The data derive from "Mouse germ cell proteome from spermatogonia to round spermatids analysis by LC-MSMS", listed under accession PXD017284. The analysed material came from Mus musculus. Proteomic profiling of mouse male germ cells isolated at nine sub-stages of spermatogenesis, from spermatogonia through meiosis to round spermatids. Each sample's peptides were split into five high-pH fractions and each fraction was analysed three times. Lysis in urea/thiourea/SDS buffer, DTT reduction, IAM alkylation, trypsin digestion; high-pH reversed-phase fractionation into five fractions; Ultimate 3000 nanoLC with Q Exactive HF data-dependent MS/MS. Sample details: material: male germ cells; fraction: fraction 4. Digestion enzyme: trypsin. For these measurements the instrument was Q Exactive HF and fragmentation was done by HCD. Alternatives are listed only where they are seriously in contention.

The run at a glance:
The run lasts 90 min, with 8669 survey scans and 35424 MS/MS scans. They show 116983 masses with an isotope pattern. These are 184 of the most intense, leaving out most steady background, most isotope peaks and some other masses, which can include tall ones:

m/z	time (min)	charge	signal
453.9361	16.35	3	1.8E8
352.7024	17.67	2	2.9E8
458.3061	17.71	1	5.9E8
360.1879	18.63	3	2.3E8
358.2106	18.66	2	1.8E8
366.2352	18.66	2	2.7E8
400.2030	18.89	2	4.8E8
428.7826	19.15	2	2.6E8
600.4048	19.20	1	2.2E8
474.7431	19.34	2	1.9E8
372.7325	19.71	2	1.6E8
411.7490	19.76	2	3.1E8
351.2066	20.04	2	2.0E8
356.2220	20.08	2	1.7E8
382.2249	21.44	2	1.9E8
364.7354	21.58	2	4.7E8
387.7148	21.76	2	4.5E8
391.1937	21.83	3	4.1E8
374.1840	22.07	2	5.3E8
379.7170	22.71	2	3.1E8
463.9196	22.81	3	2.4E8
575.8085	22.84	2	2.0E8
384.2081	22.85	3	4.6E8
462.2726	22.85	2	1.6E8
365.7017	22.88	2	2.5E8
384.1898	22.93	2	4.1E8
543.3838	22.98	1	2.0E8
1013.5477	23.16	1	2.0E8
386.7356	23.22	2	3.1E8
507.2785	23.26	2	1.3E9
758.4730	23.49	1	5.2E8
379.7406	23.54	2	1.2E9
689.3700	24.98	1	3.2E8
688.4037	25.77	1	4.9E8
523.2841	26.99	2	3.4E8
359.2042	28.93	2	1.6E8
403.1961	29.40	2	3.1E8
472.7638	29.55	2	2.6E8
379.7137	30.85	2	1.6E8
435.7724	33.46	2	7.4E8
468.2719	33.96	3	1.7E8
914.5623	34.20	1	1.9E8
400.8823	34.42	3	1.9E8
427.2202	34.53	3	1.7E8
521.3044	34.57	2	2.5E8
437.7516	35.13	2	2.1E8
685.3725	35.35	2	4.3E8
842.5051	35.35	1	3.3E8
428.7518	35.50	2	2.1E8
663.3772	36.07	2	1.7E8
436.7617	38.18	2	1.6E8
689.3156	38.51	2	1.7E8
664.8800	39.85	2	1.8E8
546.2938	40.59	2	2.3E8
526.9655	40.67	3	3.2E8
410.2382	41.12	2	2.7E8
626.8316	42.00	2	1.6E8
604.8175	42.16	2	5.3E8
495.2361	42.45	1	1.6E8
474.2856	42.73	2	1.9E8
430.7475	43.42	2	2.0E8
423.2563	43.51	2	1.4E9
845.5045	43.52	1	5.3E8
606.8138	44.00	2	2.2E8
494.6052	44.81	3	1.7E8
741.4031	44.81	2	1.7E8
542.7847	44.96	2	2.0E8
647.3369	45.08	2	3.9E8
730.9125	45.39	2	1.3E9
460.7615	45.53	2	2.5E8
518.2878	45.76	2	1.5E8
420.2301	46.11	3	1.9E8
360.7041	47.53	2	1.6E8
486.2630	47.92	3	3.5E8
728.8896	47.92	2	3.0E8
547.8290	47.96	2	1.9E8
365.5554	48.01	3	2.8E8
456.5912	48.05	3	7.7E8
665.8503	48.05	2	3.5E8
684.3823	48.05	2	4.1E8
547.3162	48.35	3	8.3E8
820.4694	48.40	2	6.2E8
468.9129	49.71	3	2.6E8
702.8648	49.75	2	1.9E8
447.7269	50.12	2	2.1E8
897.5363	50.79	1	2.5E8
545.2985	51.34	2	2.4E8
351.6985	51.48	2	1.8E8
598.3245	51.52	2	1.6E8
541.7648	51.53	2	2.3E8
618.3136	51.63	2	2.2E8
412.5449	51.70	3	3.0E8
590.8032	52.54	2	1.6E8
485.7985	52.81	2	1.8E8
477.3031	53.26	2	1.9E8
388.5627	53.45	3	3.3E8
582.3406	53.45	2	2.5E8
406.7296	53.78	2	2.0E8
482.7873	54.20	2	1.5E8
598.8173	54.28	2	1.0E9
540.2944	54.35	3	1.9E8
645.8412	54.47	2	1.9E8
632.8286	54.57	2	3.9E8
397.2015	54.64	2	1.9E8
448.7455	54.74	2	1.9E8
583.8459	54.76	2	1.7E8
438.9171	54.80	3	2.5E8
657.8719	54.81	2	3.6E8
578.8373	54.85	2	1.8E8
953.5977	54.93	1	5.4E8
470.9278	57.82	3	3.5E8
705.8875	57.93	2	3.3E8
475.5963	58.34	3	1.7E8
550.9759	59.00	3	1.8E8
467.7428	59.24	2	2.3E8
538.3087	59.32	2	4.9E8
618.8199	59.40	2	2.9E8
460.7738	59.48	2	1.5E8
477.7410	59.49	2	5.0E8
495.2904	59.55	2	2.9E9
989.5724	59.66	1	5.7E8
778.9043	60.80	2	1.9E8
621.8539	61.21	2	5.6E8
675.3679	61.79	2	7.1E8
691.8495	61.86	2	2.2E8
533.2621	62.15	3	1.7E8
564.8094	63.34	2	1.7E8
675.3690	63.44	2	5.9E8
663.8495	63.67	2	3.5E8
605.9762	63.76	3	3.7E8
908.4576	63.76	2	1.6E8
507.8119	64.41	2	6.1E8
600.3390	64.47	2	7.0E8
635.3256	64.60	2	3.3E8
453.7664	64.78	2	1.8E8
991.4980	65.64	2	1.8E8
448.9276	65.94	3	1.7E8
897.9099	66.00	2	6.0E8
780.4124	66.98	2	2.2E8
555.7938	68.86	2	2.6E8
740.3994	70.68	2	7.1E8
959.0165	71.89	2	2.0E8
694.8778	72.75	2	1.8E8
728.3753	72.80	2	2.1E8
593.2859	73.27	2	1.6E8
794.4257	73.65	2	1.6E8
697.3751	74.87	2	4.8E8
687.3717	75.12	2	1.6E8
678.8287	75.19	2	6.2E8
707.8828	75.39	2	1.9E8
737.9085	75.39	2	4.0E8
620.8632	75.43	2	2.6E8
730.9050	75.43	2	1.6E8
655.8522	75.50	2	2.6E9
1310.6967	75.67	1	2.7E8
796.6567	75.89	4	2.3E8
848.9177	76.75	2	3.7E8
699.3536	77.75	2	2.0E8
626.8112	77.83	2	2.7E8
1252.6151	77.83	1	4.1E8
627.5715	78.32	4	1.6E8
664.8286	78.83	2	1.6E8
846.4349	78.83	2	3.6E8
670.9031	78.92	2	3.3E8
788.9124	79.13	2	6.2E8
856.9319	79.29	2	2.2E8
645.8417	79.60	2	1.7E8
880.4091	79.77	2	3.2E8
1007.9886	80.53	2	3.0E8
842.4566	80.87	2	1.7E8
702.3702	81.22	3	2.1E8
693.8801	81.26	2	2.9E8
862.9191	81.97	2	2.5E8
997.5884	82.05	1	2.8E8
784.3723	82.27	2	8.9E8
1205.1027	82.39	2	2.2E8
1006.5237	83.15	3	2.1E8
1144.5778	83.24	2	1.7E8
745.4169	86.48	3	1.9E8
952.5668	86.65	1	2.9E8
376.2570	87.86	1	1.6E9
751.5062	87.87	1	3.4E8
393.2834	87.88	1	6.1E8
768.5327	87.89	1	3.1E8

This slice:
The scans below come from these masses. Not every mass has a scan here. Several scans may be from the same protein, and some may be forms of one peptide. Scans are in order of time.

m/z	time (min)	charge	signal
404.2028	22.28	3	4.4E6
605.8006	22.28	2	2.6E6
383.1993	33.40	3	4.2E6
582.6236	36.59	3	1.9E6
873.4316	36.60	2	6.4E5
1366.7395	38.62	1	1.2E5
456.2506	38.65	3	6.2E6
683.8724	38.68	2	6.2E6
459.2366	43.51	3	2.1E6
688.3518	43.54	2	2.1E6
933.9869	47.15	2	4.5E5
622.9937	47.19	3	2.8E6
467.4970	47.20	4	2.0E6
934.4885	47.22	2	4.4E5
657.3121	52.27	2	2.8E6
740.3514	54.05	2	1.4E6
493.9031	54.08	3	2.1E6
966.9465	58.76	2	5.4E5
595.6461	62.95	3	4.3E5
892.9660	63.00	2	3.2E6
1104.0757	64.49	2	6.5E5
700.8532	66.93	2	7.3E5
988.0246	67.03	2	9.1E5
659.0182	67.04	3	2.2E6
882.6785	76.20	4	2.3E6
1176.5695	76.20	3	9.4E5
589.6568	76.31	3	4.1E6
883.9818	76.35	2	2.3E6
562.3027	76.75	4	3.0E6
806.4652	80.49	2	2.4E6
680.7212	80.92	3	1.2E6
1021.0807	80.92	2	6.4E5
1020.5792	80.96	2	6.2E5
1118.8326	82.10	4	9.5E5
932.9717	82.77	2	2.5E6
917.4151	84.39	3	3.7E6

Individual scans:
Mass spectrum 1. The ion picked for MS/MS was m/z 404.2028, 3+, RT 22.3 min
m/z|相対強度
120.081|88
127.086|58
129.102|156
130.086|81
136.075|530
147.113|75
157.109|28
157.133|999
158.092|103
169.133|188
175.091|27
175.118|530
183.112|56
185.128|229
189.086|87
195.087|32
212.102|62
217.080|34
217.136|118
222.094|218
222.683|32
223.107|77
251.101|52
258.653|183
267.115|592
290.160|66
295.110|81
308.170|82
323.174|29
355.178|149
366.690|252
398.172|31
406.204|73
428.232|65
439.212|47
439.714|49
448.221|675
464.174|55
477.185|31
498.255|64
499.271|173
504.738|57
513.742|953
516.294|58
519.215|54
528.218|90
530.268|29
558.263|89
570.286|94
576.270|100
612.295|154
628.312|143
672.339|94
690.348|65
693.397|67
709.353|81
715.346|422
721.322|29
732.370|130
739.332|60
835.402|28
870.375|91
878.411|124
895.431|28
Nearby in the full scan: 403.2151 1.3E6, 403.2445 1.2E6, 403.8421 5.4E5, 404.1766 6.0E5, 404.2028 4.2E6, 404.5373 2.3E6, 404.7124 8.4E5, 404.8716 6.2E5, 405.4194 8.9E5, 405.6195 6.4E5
Annotation: {"175.118": "y1 +R", "516.294": "y4 +ANR", "258.653": "y4²⁺", "323.174": "y5²⁺ +E", "732.370": "y6 +S", "366.690": "y6²⁺", "895.431": "y7 +Y", "448.221": "y7²⁺", "513.742": "y8²⁺ +M", "570.286": "y9²⁺ +L", "185.128": "b2 +AL", "157.109": "y1-H2O", "158.092": "y1-NH3", "428.232": "y3-NH3", "499.271": "y4-NH3", "628.312": "y5-NH3", "715.346": "y6-NH3", "878.411": "y7-NH3", "439.212": "y7-H2O²⁺", "504.738": "y8-H2O²⁺", "157.133": "a2", "189.086": "int SE-CO", "217.080": "int SE", "223.107": "int YS-CO", "251.101": "int YS", "267.115": "int MY-CO", "295.110": "int MY", "136.075": "imm Y", "439.714": "y7-H2O²⁺ iso1"}
Rank 1: ALMYSEANRR, 0.99

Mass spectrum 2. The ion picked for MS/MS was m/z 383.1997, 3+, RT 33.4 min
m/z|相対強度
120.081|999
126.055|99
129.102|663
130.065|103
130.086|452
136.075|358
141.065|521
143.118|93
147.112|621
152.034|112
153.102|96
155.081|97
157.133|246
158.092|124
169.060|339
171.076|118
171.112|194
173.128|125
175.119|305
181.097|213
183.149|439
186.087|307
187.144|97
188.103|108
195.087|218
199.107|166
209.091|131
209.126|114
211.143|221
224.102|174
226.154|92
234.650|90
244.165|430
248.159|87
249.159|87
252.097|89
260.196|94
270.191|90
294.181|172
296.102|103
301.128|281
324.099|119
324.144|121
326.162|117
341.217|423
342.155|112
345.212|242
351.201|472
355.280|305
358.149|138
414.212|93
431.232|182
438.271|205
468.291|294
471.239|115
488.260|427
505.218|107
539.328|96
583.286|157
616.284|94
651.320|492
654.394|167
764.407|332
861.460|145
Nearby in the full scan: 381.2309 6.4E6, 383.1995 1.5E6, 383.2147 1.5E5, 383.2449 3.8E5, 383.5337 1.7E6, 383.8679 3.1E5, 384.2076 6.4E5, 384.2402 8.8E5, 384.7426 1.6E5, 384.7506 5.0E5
Annotation: {"147.112": "y1 +K", "294.181": "y2 +F", "351.201": "y3 +G", "488.260": "y4 +H", "651.320": "y5 +Y", "326.162": "y5²⁺", "764.407": "y6 +L", "861.460": "y7 +P", "431.232": "y7²⁺", "186.087": "b2 +AN", "129.102": "y1-H2O", "130.086": "y1-NH3", "169.060": "b2-NH3", "158.092": "a2", "342.155": "int HGF", "358.149": "int YHG", "414.212": "int LYH", "505.218": "int YHGF", "120.081": "imm F", "136.075": "imm Y"}
Rank 1: ANTPLYHGFK, 0.99

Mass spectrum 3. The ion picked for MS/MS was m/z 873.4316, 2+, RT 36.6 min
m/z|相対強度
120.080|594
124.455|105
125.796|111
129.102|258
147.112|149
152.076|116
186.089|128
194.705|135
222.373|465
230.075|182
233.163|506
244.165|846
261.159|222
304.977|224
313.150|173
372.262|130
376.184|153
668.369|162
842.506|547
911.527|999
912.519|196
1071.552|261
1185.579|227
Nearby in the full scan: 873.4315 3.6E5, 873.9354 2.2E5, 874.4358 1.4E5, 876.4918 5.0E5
Annotation: {"147.112": "y1 +K", "244.165": "y2 +P", "372.262": "y3 +K", "911.527": "y8", "1071.552": "y9 +C[Carbamidomethyl]", "261.159": "b2 +LF", "376.184": "b3 +D", "129.102": "y1-H2O", "233.163": "a2", "230.075": "int DN", "668.369": "int PSLQNK", "120.080": "imm F"}
Rank 1: LFDNANC[Carbamidomethyl]PSLQNKPK, 0.99

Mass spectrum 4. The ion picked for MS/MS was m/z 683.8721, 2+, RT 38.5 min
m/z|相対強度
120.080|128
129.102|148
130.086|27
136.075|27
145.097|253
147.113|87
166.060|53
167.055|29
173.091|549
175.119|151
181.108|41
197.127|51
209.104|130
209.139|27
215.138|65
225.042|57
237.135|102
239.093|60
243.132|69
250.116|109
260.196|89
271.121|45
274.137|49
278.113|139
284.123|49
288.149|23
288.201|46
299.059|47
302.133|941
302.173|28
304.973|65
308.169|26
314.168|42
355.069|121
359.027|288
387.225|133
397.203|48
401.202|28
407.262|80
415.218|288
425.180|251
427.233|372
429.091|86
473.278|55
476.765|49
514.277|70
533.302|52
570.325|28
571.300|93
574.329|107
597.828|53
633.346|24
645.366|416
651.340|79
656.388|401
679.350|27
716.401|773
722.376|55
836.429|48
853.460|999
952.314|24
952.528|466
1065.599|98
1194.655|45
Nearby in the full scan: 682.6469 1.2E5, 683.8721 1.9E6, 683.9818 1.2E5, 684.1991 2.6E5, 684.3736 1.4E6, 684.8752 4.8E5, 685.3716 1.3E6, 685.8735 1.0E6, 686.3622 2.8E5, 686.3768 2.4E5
Annotation: {"175.119": "y1 +R", "288.201": "y2 +L", "473.278": "y4 +AN", "574.329": "y5 +T", "645.366": "y6 +A", "716.401": "y7 +A", "853.460": "y8 +H", "427.233": "y8²⁺", "952.528": "y9 +V", "476.765": "y9²⁺", "1065.599": "y10 +I", "533.302": "y10²⁺", "1194.655": "y11 +E", "597.828": "y11²⁺", "633.346": "y12²⁺ +A", "173.091": "b2 +TA", "302.133": "b3 +E", "415.218": "b4 +I", "514.277": "b5 +V", "651.340": "b6 +H", "722.376": "b7 +A", "836.429": "y8-NH3", "284.123": "b3-H2O", "397.203": "b4-H2O", "145.097": "a2", "274.137": "a3", "387.225": "a4", "181.108": "int HA-CO", "209.104": "int HA", "209.139": "int VH-CO", "215.138": "int EI-CO", "237.135": "int VH", "243.132": "int EI", "308.169": "int VHA", "314.168": "int AEI"}
Rank 1: TAEIVHAATANLR, 0.99

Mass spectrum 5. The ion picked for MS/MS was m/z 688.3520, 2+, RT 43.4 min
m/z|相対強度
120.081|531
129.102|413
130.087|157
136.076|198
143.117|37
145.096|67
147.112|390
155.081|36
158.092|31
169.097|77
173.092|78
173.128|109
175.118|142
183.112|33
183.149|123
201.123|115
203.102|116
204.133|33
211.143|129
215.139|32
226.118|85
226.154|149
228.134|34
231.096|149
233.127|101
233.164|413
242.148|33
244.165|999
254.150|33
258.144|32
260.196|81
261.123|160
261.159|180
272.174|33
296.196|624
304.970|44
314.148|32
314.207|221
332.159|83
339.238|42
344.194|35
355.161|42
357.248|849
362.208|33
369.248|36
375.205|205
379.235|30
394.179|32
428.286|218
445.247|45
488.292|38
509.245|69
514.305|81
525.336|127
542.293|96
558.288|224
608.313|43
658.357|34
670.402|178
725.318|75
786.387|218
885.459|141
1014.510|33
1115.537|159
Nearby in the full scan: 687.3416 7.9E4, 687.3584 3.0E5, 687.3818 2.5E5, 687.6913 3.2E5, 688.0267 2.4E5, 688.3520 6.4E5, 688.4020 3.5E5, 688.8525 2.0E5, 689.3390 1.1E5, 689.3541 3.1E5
Annotation: {"147.112": "y1 +K", "786.387": "y7", "885.459": "y8 +V", "1014.510": "y9 +E", "1115.537": "y10 +T", "558.288": "y10²⁺", "261.159": "b2 +FL", "362.208": "b3 +T", "129.102": "y1-H2O", "130.087": "y1-NH3", "261.123": "y2-NH3", "344.194": "b3-H2O", "233.164": "a2", "120.081": "imm F"}
Rank 1: FLTEVGNSHIMK, 0.90

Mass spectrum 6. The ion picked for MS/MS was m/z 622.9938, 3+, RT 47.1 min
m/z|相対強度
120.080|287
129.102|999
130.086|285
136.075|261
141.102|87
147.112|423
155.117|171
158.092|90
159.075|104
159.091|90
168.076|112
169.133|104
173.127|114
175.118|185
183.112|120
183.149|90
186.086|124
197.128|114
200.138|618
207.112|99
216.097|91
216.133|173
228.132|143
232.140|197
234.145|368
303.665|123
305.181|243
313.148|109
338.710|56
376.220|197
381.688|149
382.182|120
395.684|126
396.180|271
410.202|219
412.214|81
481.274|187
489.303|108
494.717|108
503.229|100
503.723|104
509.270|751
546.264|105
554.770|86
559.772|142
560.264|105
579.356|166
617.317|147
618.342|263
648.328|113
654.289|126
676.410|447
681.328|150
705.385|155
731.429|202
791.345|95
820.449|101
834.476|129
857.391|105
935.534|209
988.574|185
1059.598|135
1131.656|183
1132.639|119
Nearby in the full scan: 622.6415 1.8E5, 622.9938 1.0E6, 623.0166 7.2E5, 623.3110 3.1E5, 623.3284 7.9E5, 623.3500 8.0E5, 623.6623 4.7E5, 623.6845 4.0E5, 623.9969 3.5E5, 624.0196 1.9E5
Annotation: {"147.112": "y1 +K", "234.145": "y2 +S", "305.181": "y3 +A", "376.220": "y4 +A", "489.303": "y5 +L", "618.342": "y6 +E", "731.429": "y7 +I", "988.574": "y10 +GSL", "1059.598": "y11 +A", "186.086": "b2 +QG", "129.102": "y1-H2O", "130.086": "y1-NH3", "216.133": "y2-H2O", "168.076": "b2-H2O", "654.289": "b6-NH3", "791.345": "b7-NH3", "395.684": "b7-H2O²⁺", "396.180": "b7-NH3²⁺", "503.229": "b10-H2O²⁺", "503.723": "b10-NH3²⁺", "559.772": "b11-H2O²⁺", "560.264": "b11-NH3²⁺", "681.328": "b13-NH3²⁺", "158.092": "a2", "617.317": "precursor-NH3³⁺", "216.097": "int AGS"}
Rank 1: QGMKPEHAGSLIELAASK, 0.99
Likely also present: NLPPSGAVPVTGTPPHVVK/3 at m/z 623.02, with b2 228.132, b5 509.270, y5 579.356, y6 676.410, y8 834.476, y9 935.534, y11 1131.656

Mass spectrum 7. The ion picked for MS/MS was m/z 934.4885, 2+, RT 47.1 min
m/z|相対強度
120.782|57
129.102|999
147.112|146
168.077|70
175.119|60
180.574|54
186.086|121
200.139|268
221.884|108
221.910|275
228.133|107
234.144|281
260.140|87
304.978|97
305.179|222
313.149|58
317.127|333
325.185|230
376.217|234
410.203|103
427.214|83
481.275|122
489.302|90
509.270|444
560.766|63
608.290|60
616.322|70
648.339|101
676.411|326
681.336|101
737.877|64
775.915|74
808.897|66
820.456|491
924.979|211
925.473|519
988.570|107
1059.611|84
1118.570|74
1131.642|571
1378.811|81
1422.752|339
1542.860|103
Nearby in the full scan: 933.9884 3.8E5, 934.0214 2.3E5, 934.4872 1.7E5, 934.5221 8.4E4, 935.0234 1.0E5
Annotation: {"147.112": "y1 +K", "234.144": "y2 +S", "305.179": "y3 +A", "376.217": "y4 +A", "489.302": "y5 +L", "988.570": "y10", "1422.752": "y14", "186.086": "b2 +QG", "317.127": "b3 +M", "129.102": "y1-H2O", "168.077": "b2-H2O", "427.214": "b4-H2O", "924.979": "precursor-H2O²⁺", "925.473": "precursor-NH3²⁺"}
Rank 1: QGMKPEHAGSLIELAASK as its M+1 isotope, 0.99

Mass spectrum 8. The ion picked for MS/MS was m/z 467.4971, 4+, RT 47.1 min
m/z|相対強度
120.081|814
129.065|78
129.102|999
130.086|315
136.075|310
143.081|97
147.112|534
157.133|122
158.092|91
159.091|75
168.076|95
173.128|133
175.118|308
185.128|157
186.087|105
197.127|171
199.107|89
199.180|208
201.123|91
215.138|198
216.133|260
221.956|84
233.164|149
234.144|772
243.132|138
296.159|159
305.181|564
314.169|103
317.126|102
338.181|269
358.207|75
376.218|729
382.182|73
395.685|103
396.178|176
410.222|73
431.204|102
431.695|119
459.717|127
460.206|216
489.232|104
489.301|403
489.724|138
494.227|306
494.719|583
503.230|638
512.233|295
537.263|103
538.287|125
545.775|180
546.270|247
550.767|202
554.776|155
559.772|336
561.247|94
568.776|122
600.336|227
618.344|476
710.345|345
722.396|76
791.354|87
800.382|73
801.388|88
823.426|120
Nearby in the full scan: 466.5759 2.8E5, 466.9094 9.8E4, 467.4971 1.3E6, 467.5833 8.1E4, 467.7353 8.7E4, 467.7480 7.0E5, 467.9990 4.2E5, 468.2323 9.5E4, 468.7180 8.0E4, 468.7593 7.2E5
Same neutral mass as scan 6, at another charge and at about the same time. Shared peaks include that scan's b2, y1, y2, y3, y4, y5 and y6.
Annotation: {"147.112": "y1 +K", "234.144": "y2 +S", "305.181": "y3 +A", "376.218": "y4 +A", "489.301": "y5 +L", "618.344": "y6 +E", "186.087": "b2 +QG", "317.126": "b3 +M", "512.233": "b10²⁺", "568.776": "b11²⁺ +L", "129.102": "y1-H2O", "130.086": "y1-NH3", "216.133": "y2-H2O", "358.207": "y4-H2O", "600.336": "y6-H2O", "168.076": "b2-H2O", "791.354": "b7-NH3", "395.685": "b7-H2O²⁺", "396.178": "b7-NH3²⁺", "431.204": "b8-H2O²⁺", "431.695": "b8-NH3²⁺", "459.717": "b9-H2O²⁺", "460.206": "b9-NH3²⁺", "503.230": "b10-H2O²⁺", "559.772": "b11-H2O²⁺", "158.092": "a2", "129.065": "int AG", "143.081": "int AA", "157.133": "int LA-CO", "173.128": "int SL-CO", "185.128": "int LA", "201.123": "int SL", "215.138": "int IE-CO", "243.132": "int IE", "296.159": "int ELA-H2O", "314.169": "int ELA"}
Rank 1: QGMKPEHAGSLIELAASK, 0.99

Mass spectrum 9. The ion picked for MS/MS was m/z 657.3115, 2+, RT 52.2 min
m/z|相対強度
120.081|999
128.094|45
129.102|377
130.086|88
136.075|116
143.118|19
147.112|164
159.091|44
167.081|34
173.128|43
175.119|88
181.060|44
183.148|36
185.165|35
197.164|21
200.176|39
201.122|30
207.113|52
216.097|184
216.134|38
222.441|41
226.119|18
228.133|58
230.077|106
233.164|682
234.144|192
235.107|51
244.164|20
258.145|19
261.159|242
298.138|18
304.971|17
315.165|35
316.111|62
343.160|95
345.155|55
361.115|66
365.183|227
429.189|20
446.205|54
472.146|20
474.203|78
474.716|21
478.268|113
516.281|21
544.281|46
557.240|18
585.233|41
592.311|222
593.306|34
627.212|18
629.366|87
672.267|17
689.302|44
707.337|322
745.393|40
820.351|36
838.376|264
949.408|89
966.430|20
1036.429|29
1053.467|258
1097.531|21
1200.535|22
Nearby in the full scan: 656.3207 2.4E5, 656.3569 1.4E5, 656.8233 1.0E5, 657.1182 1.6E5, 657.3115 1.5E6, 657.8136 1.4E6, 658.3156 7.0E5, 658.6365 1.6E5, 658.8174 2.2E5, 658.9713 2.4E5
Annotation: {"147.112": "y1 +K", "234.144": "y2 +S", "365.183": "y3 +M", "478.268": "y4 +I", "592.311": "y5 +N", "707.337": "y6 +N[Deamidated]", "838.376": "y7 +M", "966.430": "y8 +Q", "1053.467": "y9 +S", "1200.535": "y10 +F", "261.159": "b2 +IF", "129.102": "y1-H2O", "130.086": "y1-NH3", "216.134": "y2-H2O", "949.408": "y8-NH3", "474.716": "y8-H2O²⁺", "233.164": "a2", "207.113": "int FS-CO", "216.097": "int SQ", "228.133": "int NI", "230.077": "int N[Deamidated]N", "235.107": "int FS", "343.160": "int N[Deamidated]NI", "361.115": "int MN[Deamidated]N", "446.205": "int NIMS", "474.203": "int MN[Deamidated]NI", "120.081": "imm F"}
Rank 1: IFSQMN[Deamidated]NIMSK, 0.95

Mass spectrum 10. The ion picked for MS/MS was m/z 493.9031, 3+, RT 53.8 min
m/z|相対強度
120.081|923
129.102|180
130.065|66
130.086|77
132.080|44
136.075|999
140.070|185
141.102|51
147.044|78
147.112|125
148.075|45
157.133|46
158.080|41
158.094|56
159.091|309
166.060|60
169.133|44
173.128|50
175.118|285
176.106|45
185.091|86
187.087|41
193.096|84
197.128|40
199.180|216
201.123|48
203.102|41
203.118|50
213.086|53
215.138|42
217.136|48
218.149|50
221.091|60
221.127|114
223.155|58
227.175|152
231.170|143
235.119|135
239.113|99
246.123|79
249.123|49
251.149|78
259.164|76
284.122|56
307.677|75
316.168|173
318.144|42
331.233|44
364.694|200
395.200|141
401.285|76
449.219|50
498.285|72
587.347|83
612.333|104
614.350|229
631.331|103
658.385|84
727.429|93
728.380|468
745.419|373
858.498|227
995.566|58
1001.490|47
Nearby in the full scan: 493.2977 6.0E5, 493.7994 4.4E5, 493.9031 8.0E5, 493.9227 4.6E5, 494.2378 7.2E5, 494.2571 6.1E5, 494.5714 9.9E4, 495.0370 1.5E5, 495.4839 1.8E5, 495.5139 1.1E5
Annotation: {"175.118": "y1 +R", "395.200": "y3 +GY", "631.331": "y5 +HV", "316.168": "y5²⁺", "728.380": "y6 +P", "364.694": "y6²⁺", "1001.490": "y8 +SW", "158.094": "y1-NH3", "449.219": "y7-NH3²⁺", "213.086": "b2-H2O", "203.102": "a2", "193.096": "int GY-CO", "221.091": "int GY", "221.127": "int TF-CO", "235.119": "int PH", "249.123": "int TF", "120.081": "imm F", "136.075": "imm Y", "159.091": "imm W"}
Rank 1: ETFTSWPHVGYR, 0.90

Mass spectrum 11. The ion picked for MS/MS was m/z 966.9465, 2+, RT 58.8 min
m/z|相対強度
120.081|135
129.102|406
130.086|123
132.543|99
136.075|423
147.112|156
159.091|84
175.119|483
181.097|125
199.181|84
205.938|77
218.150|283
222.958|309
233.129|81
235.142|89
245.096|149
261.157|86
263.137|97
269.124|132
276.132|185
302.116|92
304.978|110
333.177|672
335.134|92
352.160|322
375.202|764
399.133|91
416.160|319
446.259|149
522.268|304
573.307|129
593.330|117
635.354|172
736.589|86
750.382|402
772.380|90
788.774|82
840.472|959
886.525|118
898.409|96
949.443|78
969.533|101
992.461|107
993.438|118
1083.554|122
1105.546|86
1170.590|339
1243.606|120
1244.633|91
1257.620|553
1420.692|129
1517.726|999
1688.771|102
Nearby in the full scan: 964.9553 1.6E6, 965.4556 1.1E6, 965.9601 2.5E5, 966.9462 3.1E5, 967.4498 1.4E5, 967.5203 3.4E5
Annotation: {"175.119": "y1 +R", "573.307": "y5", "840.472": "y8 +PGI", "969.533": "y9 +E", "1083.554": "y10 +N", "1170.590": "y11 +S", "1257.620": "y12 +S", "1420.692": "y13 +Y", "1517.726": "y14 +P", "245.096": "b2 +M[Oxidation]P", "302.116": "b3 +G", "416.160": "b4 +N", "181.097": "b2-CH4SO", "352.160": "b4-CH4SO", "399.133": "b4-NH3", "269.124": "int PGN", "136.075": "imm Y"}
Rank 1: M[Oxidation]PGNPYSSNEPGIGPLMR, 0.98

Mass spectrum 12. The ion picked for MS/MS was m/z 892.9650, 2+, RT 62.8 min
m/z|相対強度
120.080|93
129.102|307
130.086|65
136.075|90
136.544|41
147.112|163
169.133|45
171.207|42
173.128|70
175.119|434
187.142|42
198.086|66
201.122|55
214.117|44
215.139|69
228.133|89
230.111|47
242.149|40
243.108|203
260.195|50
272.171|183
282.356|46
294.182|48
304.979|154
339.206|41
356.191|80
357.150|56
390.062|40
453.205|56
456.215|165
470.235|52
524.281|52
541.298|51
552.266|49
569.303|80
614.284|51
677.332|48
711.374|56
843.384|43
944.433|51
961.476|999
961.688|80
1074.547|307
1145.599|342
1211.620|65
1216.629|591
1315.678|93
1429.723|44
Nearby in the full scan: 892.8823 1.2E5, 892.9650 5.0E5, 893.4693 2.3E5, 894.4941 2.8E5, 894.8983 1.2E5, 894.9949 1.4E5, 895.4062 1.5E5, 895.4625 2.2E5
Annotation: {"175.119": "y1 +R", "961.476": "y9", "1074.547": "y10 +L", "1145.599": "y11 +A", "1216.629": "y12 +A", "1315.678": "y13 +V", "1429.723": "y14 +N", "228.133": "b2 +IN", "356.191": "b3 +Q", "470.235": "b4 +N", "569.303": "b5 +V", "711.374": "b7 +AA", "944.433": "y9-NH3", "453.205": "b4-NH3", "552.266": "b5-NH3", "214.117": "int NV", "242.149": "int VAA", "243.108": "int NQ", "357.150": "int NQN", "456.215": "int NQNV", "541.298": "int PVASSV"}
Rank 1: INQNVAALPVASSVMDR, 0.99

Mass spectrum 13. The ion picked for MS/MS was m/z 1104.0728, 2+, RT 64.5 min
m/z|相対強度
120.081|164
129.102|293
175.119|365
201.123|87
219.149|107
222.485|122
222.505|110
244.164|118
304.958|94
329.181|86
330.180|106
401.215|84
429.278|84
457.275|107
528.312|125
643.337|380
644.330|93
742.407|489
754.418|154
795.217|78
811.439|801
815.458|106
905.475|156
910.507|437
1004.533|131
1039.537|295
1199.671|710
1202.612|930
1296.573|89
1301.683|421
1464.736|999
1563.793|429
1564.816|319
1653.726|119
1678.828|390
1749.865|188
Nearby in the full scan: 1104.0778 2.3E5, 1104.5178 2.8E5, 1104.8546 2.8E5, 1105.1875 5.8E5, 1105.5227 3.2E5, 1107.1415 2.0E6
Annotation: {"175.119": "y1 +R", "754.418": "y8", "811.439": "y9 +G", "910.507": "y10 +V", "1039.537": "y11 +E", "1202.612": "y12 +Y", "1301.683": "y13 +V", "1464.736": "y14 +Y", "1563.793": "y15 +V", "1678.828": "y16 +D", "1749.865": "y17 +A", "457.275": "b5", "528.312": "b6 +A", "643.337": "b7 +D", "742.407": "b8 +V", "905.475": "b9 +Y", "1004.533": "b10 +V", "429.278": "a5", "201.123": "int SL", "329.181": "int AGSL"}
Rank 1: KAGSLADVYVYEVGPGPGGITR as its M+1 isotope, 0.99

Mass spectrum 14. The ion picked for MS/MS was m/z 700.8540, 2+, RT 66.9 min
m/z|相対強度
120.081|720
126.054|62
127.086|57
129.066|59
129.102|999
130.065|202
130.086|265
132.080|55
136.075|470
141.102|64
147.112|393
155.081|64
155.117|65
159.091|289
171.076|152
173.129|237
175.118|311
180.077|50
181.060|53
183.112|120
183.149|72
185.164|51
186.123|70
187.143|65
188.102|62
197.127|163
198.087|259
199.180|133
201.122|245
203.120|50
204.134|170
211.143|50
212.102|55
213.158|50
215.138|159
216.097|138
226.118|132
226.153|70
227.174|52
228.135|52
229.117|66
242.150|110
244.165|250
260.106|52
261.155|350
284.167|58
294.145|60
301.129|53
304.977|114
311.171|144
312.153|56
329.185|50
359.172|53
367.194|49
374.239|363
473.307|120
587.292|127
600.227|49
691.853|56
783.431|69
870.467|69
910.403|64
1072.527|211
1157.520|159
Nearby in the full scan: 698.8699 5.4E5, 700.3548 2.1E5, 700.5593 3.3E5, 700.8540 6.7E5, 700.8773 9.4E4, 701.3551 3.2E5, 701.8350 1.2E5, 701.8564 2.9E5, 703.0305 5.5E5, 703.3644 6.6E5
Annotation: {"147.112": "y1 +K", "204.134": "y2 +G", "261.155": "y3 +G", "374.239": "y4 +L", "473.307": "y5 +V", "783.431": "y7 +FY", "870.467": "y8 +S", "1072.527": "y10 +SD", "216.097": "b2 +QS", "329.185": "b3 +I", "129.102": "y1-H2O", "130.086": "y1-NH3", "186.123": "y2-H2O", "198.087": "b2-H2O", "311.171": "b3-H2O", "312.153": "b3-NH3", "188.102": "a2", "691.853": "precursor-H2O²⁺", "173.129": "int SI-CO", "183.112": "int SI-H2O", "185.164": "int VL-CO", "201.122": "int SI", "213.158": "int VL", "228.135": "int LGG", "120.081": "imm F", "136.075": "imm Y"}
Rank 1: QSISDSFYVLGGK, 0.99

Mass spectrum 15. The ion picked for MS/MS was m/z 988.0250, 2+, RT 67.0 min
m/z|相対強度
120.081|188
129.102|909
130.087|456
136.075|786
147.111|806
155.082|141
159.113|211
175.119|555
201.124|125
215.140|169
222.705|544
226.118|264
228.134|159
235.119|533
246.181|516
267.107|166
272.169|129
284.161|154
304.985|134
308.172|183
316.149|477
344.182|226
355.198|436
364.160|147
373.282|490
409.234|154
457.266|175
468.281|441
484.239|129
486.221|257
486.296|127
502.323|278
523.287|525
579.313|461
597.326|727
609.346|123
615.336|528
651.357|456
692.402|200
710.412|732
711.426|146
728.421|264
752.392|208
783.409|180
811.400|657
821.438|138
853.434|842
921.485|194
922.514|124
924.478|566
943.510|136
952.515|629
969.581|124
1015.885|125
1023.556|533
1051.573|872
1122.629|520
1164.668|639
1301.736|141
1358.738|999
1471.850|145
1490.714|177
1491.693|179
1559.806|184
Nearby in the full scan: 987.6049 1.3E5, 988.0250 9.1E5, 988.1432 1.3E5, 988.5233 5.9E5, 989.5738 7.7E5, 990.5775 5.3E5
Annotation: {"147.111": "y1 +K", "246.181": "y2 +V", "523.287": "y5 +GGY", "651.357": "y6 +Q", "752.392": "y7 +T", "853.434": "y8 +T", "952.515": "y9 +V", "1051.573": "y10 +V", "1164.668": "y11 +L", "1301.736": "y12 +H", "1358.738": "y13 +G", "1471.850": "y14 +L", "316.149": "b3 +SDI", "811.400": "b8", "924.478": "b9 +L", "1023.556": "b10 +V", "1122.629": "b11 +V", "129.102": "y1-H2O", "130.087": "y1-NH3", "821.438": "y16-H2O²⁺", "486.221": "b5-H2O", "201.124": "int IS", "215.140": "int TL", "308.172": "int LGH", "136.075": "imm Y"}
Rank 1: SDISTLGHLVVTTQGGYVK, 0.98

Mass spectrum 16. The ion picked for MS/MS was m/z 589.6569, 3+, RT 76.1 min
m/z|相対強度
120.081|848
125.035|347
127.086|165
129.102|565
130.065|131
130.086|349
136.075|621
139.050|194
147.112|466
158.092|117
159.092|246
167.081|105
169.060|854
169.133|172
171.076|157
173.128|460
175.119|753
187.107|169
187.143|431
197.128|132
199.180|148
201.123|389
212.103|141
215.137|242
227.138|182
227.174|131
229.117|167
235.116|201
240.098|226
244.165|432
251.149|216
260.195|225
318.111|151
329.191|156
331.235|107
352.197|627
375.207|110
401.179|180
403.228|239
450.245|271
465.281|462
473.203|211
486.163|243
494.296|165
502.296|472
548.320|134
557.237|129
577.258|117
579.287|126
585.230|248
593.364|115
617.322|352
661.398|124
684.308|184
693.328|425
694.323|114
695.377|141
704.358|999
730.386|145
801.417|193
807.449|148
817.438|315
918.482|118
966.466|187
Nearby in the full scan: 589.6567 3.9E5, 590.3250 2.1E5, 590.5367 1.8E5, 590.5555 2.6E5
Annotation: {"175.119": "y1 +R", "403.228": "y3 +LD", "502.296": "y4 +V", "617.322": "y5 +D", "704.358": "y6 +S", "817.438": "y7 +L", "918.482": "y8 +T", "215.137": "b2 +TL", "352.197": "b3 +H", "465.281": "b4 +L", "661.398": "b6 +PV", "158.092": "y1-NH3", "197.128": "b2-H2O", "187.143": "a2"}
Rank 1: TLHLPVSTTLSDVLDR, 0.99

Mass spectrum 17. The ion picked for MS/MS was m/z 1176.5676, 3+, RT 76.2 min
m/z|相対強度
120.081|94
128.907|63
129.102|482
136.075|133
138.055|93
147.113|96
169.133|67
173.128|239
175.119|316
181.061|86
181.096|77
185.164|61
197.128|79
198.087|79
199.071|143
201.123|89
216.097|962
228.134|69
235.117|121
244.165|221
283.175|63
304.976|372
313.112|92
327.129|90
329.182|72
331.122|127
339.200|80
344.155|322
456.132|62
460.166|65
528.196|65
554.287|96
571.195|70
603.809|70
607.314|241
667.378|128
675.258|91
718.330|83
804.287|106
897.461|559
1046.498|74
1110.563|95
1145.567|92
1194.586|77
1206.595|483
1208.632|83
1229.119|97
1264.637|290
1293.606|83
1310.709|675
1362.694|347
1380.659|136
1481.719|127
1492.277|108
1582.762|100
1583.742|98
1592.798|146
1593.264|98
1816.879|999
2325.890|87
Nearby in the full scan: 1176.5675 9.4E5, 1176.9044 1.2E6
Annotation: {"175.119": "y1 +R", "897.461": "y7", "1206.595": "y10 +PPD", "603.809": "y10²⁺", "1293.606": "y11 +S", "1380.659": "y12 +S", "1481.719": "y13 +T", "1582.762": "y14 +T", "1816.879": "y16 +PH", "1229.119": "y22²⁺", "1264.637": "y23²⁺ +A", "1362.694": "y25²⁺ +PV", "1592.798": "y29²⁺", "216.097": "b2 +SQ", "344.155": "b3 +Q", "675.258": "b6 +SDE", "804.287": "b7 +E", "1583.742": "b15", "198.087": "b2-H2O", "199.071": "b2-NH3", "327.129": "b3-NH3", "528.196": "b5-H2O", "169.133": "int PV-CO", "197.128": "int PV", "235.117": "int PH", "313.112": "int QSD-H2O", "329.182": "int SQL", "331.122": "int QSD", "339.200": "int PVAA", "460.166": "int QSDE", "120.081": "imm F"}
Rank 1: SQQSDEEPVAASQLLKPHTTSSPPDMSPFFLR, 0.90

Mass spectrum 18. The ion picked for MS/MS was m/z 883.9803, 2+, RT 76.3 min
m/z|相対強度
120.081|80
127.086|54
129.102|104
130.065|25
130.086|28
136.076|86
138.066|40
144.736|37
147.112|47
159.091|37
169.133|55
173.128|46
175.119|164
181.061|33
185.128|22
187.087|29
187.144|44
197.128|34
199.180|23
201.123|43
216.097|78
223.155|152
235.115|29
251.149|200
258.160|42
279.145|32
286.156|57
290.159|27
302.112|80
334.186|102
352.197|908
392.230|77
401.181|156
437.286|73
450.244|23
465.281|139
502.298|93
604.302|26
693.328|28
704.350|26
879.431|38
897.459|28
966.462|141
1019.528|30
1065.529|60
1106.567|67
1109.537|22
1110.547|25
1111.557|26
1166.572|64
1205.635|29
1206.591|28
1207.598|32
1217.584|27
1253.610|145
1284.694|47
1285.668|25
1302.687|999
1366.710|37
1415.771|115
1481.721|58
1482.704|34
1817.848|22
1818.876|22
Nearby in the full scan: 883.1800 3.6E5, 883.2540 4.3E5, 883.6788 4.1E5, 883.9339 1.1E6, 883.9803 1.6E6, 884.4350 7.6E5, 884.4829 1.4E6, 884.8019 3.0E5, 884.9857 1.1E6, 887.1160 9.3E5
The same neutral mass as scan 16, at another charge and at about the same time. Shared peaks include that scan's b3, b4, y1, y4 and y6.
Annotation: {"175.119": "y1 +R", "502.298": "y4 +VLD", "704.350": "y6 +SD", "1019.528": "y9 +TTL", "1106.567": "y10 +S", "1205.635": "y11 +V", "1302.687": "y12 +P", "1415.771": "y13 +L", "352.197": "b3 +TLH", "465.281": "b4 +L", "1285.668": "y12-NH3", "197.128": "b2-H2O", "334.186": "b3-H2O", "187.144": "a2", "437.286": "a4", "173.128": "int LS-CO", "201.123": "int LS", "223.155": "int LH-CO", "251.149": "int LH"}
Rank 1: TLHLPVSTTLSDVLDR, 0.99

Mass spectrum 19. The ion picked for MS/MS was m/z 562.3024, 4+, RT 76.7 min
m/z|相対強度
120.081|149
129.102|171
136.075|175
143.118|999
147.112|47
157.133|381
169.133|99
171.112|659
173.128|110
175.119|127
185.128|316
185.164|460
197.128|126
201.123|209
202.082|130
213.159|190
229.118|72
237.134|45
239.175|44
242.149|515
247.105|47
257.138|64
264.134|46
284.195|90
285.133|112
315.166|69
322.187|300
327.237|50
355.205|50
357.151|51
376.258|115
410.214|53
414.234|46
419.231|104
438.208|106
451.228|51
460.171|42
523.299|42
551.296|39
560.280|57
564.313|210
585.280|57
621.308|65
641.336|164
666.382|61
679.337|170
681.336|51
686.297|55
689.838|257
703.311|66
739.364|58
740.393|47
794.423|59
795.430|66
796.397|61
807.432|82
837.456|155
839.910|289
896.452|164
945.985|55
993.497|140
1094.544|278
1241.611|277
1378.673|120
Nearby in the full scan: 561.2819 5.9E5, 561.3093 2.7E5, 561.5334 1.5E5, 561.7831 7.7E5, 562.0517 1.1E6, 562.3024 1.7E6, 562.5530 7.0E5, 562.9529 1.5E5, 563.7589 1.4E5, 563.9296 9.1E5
Annotation: {"175.119": "y1 +R", "322.187": "y2 +F", "451.228": "y3 +E", "564.313": "y4 +L", "679.337": "y5 +D", "807.432": "y6 +K", "993.497": "y8 +GE", "1094.544": "y9 +T", "1241.611": "y10 +F", "621.308": "y10²⁺", "1378.673": "y11 +H", "689.838": "y11²⁺", "796.397": "y13²⁺ +NV", "839.910": "y14²⁺ +S", "560.280": "y14³⁺", "896.452": "y15²⁺ +L", "945.985": "y16²⁺ +V", "171.112": "b2 +GL", "242.149": "b3 +A", "143.118": "a2", "157.133": "int LA-CO", "173.128": "int LS-CO", "185.128": "int LA", "185.164": "int LV-CO", "201.123": "int LS", "202.082": "int SN", "213.159": "int LV", "229.118": "int DL", "237.134": "int VH", "257.138": "int HF-CO", "284.195": "int ALV", "285.133": "int HF", "315.166": "int LSN", "414.234": "int VLSN", "438.208": "int SNVH", "120.081": "imm F"}
Rank 1: GLALVLSNVHFTGEKDLEFR as its M+1 isotope, 0.99

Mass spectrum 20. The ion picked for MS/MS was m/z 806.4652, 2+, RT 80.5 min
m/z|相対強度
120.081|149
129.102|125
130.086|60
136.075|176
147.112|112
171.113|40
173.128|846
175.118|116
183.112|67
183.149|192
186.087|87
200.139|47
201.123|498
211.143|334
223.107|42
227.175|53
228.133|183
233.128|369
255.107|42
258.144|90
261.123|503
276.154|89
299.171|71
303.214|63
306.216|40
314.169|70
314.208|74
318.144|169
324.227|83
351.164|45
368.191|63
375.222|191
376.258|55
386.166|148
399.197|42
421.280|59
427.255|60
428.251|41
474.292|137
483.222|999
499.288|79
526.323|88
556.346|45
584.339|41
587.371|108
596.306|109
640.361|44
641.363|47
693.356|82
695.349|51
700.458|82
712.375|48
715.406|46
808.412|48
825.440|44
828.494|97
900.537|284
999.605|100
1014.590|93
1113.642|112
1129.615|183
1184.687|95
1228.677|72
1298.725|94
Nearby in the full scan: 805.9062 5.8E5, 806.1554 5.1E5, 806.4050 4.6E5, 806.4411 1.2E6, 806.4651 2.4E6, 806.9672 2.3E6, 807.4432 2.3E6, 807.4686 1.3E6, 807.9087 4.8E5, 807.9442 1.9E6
Annotation: {"147.112": "y1 +K", "276.154": "y2 +E", "375.222": "y3 +V", "474.292": "y4 +V", "587.371": "y5 +L", "700.458": "y6 +L", "900.537": "y8 +AE", "999.605": "y9 +V", "1113.642": "y10 +N", "1184.687": "y11 +A", "1298.725": "y12 +N", "201.123": "b2 +SI", "314.208": "b3 +L", "428.251": "b4 +N", "499.288": "b5 +A", "129.102": "y1-H2O", "130.086": "y1-NH3", "258.144": "y2-H2O", "584.339": "y11-NH3²⁺", "641.363": "y12-NH3²⁺", "183.112": "b2-H2O", "596.306": "b6-NH3", "173.128": "a2", "299.171": "int LNA", "314.169": "int AEL", "399.197": "int NANV", "427.255": "int AELL"}
Rank 1: SILNANVAELLVVEK, 0.99
Likely also present: LGTNVDSVLQAVIER/2 at m/z 807.44, with b2 171.113, y1 175.118, y6 715.406, y7 828.494, y9 1014.590, y10 1129.615, y11 1228.677

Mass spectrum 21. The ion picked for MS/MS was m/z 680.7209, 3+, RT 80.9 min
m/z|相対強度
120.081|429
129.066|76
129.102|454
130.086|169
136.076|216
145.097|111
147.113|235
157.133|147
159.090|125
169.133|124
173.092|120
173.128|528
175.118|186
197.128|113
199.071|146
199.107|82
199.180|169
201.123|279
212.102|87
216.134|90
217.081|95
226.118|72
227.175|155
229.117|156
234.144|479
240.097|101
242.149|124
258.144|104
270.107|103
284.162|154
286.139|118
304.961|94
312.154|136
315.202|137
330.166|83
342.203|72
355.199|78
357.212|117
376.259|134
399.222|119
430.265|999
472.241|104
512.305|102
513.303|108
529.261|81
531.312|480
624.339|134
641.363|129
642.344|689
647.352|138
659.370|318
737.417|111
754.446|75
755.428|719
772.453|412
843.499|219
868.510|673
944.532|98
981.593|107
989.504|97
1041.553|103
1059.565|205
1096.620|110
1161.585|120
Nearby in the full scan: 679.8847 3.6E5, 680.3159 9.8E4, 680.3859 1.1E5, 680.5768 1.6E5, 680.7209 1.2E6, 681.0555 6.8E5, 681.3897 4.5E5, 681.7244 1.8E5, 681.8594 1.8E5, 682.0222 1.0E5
Annotation: {"147.113": "y1 +K", "234.144": "y2 +S", "430.265": "y4 +PV", "531.312": "y5 +T", "659.370": "y6 +Q", "772.453": "y7 +L", "843.499": "y8 +A", "944.532": "y9 +T", "1059.565": "y10 +D", "357.212": "b3 +KDL", "472.241": "b4 +N[Deamidated]", "529.261": "b5 +G", "642.344": "b6 +I", "755.428": "b7 +L", "868.510": "b8 +L", "981.593": "b9 +L", "1096.620": "b10 +D", "129.102": "y1-H2O", "130.086": "y1-NH3", "315.202": "y3-H2O", "513.303": "y5-H2O", "641.363": "y6-H2O", "754.446": "y7-H2O", "1041.553": "y10-H2O", "226.118": "b2-H2O", "624.339": "b6-H2O", "737.417": "b7-H2O", "216.134": "a2", "145.097": "int TA-CO", "169.133": "int PV-CO", "173.092": "int TA", "197.128": "int PV", "199.071": "int DT-H2O", "199.107": "int TP", "199.180": "int IL-CO", "201.123": "int DL-CO", "217.081": "int DT", "227.175": "int IL", "229.117": "int DL", "242.149": "int LQ", "284.162": "int PVS", "286.139": "int LN[Deamidated]G", "312.154": "int LDT-H2O", "330.166": "int LDT", "342.203": "int LLD", "399.222": "int LN[Deamidated]GI"}
Rank 1: KDLN[Deamidated]GILLLDTALQTPVSK, 0.98

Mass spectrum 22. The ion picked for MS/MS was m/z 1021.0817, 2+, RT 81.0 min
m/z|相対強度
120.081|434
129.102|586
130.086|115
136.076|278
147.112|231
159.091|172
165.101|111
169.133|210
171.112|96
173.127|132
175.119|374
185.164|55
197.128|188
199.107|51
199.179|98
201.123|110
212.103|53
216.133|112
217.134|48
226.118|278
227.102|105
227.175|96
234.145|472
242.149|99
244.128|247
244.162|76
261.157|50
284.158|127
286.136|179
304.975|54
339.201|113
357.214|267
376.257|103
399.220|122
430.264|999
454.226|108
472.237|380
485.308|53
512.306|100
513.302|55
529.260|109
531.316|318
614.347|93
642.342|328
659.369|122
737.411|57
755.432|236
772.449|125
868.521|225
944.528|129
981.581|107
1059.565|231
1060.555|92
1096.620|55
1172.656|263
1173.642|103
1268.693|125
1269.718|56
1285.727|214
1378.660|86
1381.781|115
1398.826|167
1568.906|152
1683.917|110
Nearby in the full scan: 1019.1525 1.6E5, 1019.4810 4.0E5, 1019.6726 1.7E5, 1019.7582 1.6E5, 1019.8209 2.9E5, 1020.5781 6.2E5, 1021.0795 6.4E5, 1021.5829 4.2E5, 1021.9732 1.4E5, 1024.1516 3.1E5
Annotation: {"147.112": "y1 +K", "234.145": "y2 +S", "430.264": "y4 +PV", "531.316": "y5 +T", "659.369": "y6 +Q", "772.449": "y7 +L", "944.528": "y9 +TA", "1059.565": "y10 +D", "1172.656": "y11 +L", "1285.727": "y12 +L", "1398.826": "y13 +L", "1568.906": "y15 +GI", "244.128": "b2 +KD", "357.214": "b3 +L", "472.237": "b4 +N[Deamidated]", "529.260": "b5 +G", "642.342": "b6 +I", "755.432": "b7 +L", "868.521": "b8 +L", "981.581": "b9 +L", "1096.620": "b10 +D", "1268.693": "b12 +TA", "1381.781": "b13 +L", "129.102": "y1-H2O", "130.086": "y1-NH3", "513.302": "y5-H2O", "226.118": "b2-H2O", "227.102": "b2-NH3", "339.201": "b3-H2O", "454.226": "b4-H2O", "737.411": "b7-H2O", "216.133": "a2", "614.347": "a6", "169.133": "int PV-CO", "171.112": "int GI", "197.128": "int PV", "199.107": "int TP", "199.179": "int IL-CO", "227.175": "int IL", "242.149": "int LQ", "284.158": "int PVS", "286.136": "int LN[Deamidated]G", "399.220": "int LN[Deamidated]GI"}
Rank 1: KDLN[Deamidated]GILLLDTALQTPVSK as its M+1 isotope, 0.90

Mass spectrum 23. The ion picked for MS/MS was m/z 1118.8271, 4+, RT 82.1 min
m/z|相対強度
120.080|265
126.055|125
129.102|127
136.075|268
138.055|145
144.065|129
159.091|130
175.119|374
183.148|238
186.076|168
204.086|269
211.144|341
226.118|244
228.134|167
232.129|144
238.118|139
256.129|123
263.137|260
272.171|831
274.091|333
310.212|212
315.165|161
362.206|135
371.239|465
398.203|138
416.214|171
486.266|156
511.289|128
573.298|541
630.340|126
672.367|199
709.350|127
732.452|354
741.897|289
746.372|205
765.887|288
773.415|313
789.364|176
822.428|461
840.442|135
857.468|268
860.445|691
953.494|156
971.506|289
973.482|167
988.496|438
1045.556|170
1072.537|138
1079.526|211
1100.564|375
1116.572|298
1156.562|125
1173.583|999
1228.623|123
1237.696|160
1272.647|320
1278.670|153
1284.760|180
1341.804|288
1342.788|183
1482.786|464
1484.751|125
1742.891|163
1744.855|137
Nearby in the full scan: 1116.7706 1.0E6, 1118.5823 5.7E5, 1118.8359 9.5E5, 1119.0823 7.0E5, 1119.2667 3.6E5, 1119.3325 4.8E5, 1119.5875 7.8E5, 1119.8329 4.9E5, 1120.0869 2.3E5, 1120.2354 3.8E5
Annotation: none
Rank 1: no reliable match

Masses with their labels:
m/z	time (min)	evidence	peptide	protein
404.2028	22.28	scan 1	ALMYSEANRR	Birc6
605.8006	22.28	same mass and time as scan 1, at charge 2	ALMYSEANRR	Birc6
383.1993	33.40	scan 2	ANTPLYHGFK	Ubr4
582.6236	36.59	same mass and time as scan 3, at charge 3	LFDNANC[Carbamidomethyl]PSLQNKPK	Casp2
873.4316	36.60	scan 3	LFDNANC[Carbamidomethyl]PSLQNKPK	Casp2
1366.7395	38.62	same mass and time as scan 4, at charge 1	TAEIVHAATANLR	Birc6
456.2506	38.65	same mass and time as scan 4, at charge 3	TAEIVHAATANLR	Birc6
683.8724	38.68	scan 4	TAEIVHAATANLR	Birc6
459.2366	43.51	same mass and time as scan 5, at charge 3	FLTEVGNSHIMK	Birc6
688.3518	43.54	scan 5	FLTEVGNSHIMK	Birc6
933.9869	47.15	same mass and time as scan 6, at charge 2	QGMKPEHAGSLIELAASK	Ubr4
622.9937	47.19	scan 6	QGMKPEHAGSLIELAASK	Ubr4
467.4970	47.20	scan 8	QGMKPEHAGSLIELAASK	Ubr4
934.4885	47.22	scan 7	QGMKPEHAGSLIELAASK as its M+1 isotope	Ubr4
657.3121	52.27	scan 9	IFSQMN[Deamidated]NIMSK	Birc6
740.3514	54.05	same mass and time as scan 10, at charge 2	ETFTSWPHVGYR	Birc6
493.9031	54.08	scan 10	ETFTSWPHVGYR	Birc6
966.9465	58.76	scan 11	M[Oxidation]PGNPYSSNEPGIGPLMR	Ubr4
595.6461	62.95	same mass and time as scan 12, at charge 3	INQNVAALPVASSVMDR	Birc6
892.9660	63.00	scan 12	INQNVAALPVASSVMDR	Birc6
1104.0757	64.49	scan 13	KAGSLADVYVYEVGPGPGGITR as its M+1 isotope	Tfb1m
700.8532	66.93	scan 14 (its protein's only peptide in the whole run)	QSISDSFYVLGGK	Smarcal1 (rests on one peptide)
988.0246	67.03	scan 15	SDISTLGHLVVTTQGGYVK	Birc6
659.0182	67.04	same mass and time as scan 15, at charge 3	SDISTLGHLVVTTQGGYVK	Birc6
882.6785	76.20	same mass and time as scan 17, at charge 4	SQQSDEEPVAASQLLKPHTTSSPPDMSPFFLR	Ubr4
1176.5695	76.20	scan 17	SQQSDEEPVAASQLLKPHTTSSPPDMSPFFLR	Ubr4
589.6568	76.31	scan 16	TLHLPVSTTLSDVLDR	Birc6
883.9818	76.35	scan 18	TLHLPVSTTLSDVLDR	Birc6
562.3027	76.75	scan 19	GLALVLSNVHFTGEKDLEFR as its M+1 isotope	Casp2
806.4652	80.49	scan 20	SILNANVAELLVVEK	Tfb1m
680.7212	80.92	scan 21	KDLN[Deamidated]GILLLDTALQTPVSK	Birc6
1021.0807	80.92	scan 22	KDLN[Deamidated]GILLLDTALQTPVSK as its M+1 isotope	Birc6
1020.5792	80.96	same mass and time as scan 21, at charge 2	KDLN[Deamidated]GILLLDTALQTPVSK	Birc6
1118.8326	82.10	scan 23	unknown	-
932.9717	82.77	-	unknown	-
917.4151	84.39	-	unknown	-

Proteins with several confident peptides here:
- Scans 1, 4, 5, 9, 10, 12, 15, 16, 18, 21 and 22: 9 peptides of Dual E2 ubiquitin-conjugating enzyme/E3 ubiquitin-protein ligase BIRC6 (Birc6, O88738). These scans cover residues 141-159, 245-261, 284-305, 648-658, 899-917, 3712-3723, 3880-3895 and 4509-4521 of its 4882 residues.
- Scans 2, 6, 7, 8, 11 and 17: 4 peptides of E3 ubiquitin-protein ligase UBR4 (Ubr4, A2AN08). These scans cover residues 903-912, 1061-1078, 3108-3139 and 4364-4381 of its 5180 residues.
- Scans 3 and 19: 2 peptides of Caspase-2 (Casp2, P29594). These scans cover residues 200-219 and 299-313 of its 452 residues.
- Scans 13 and 20: 2 peptides of Dimethyladenosine transferase 1, mitochondrial (Tfb1m, Q8JZM0). These scans cover residues 50-86 of its 345 residues.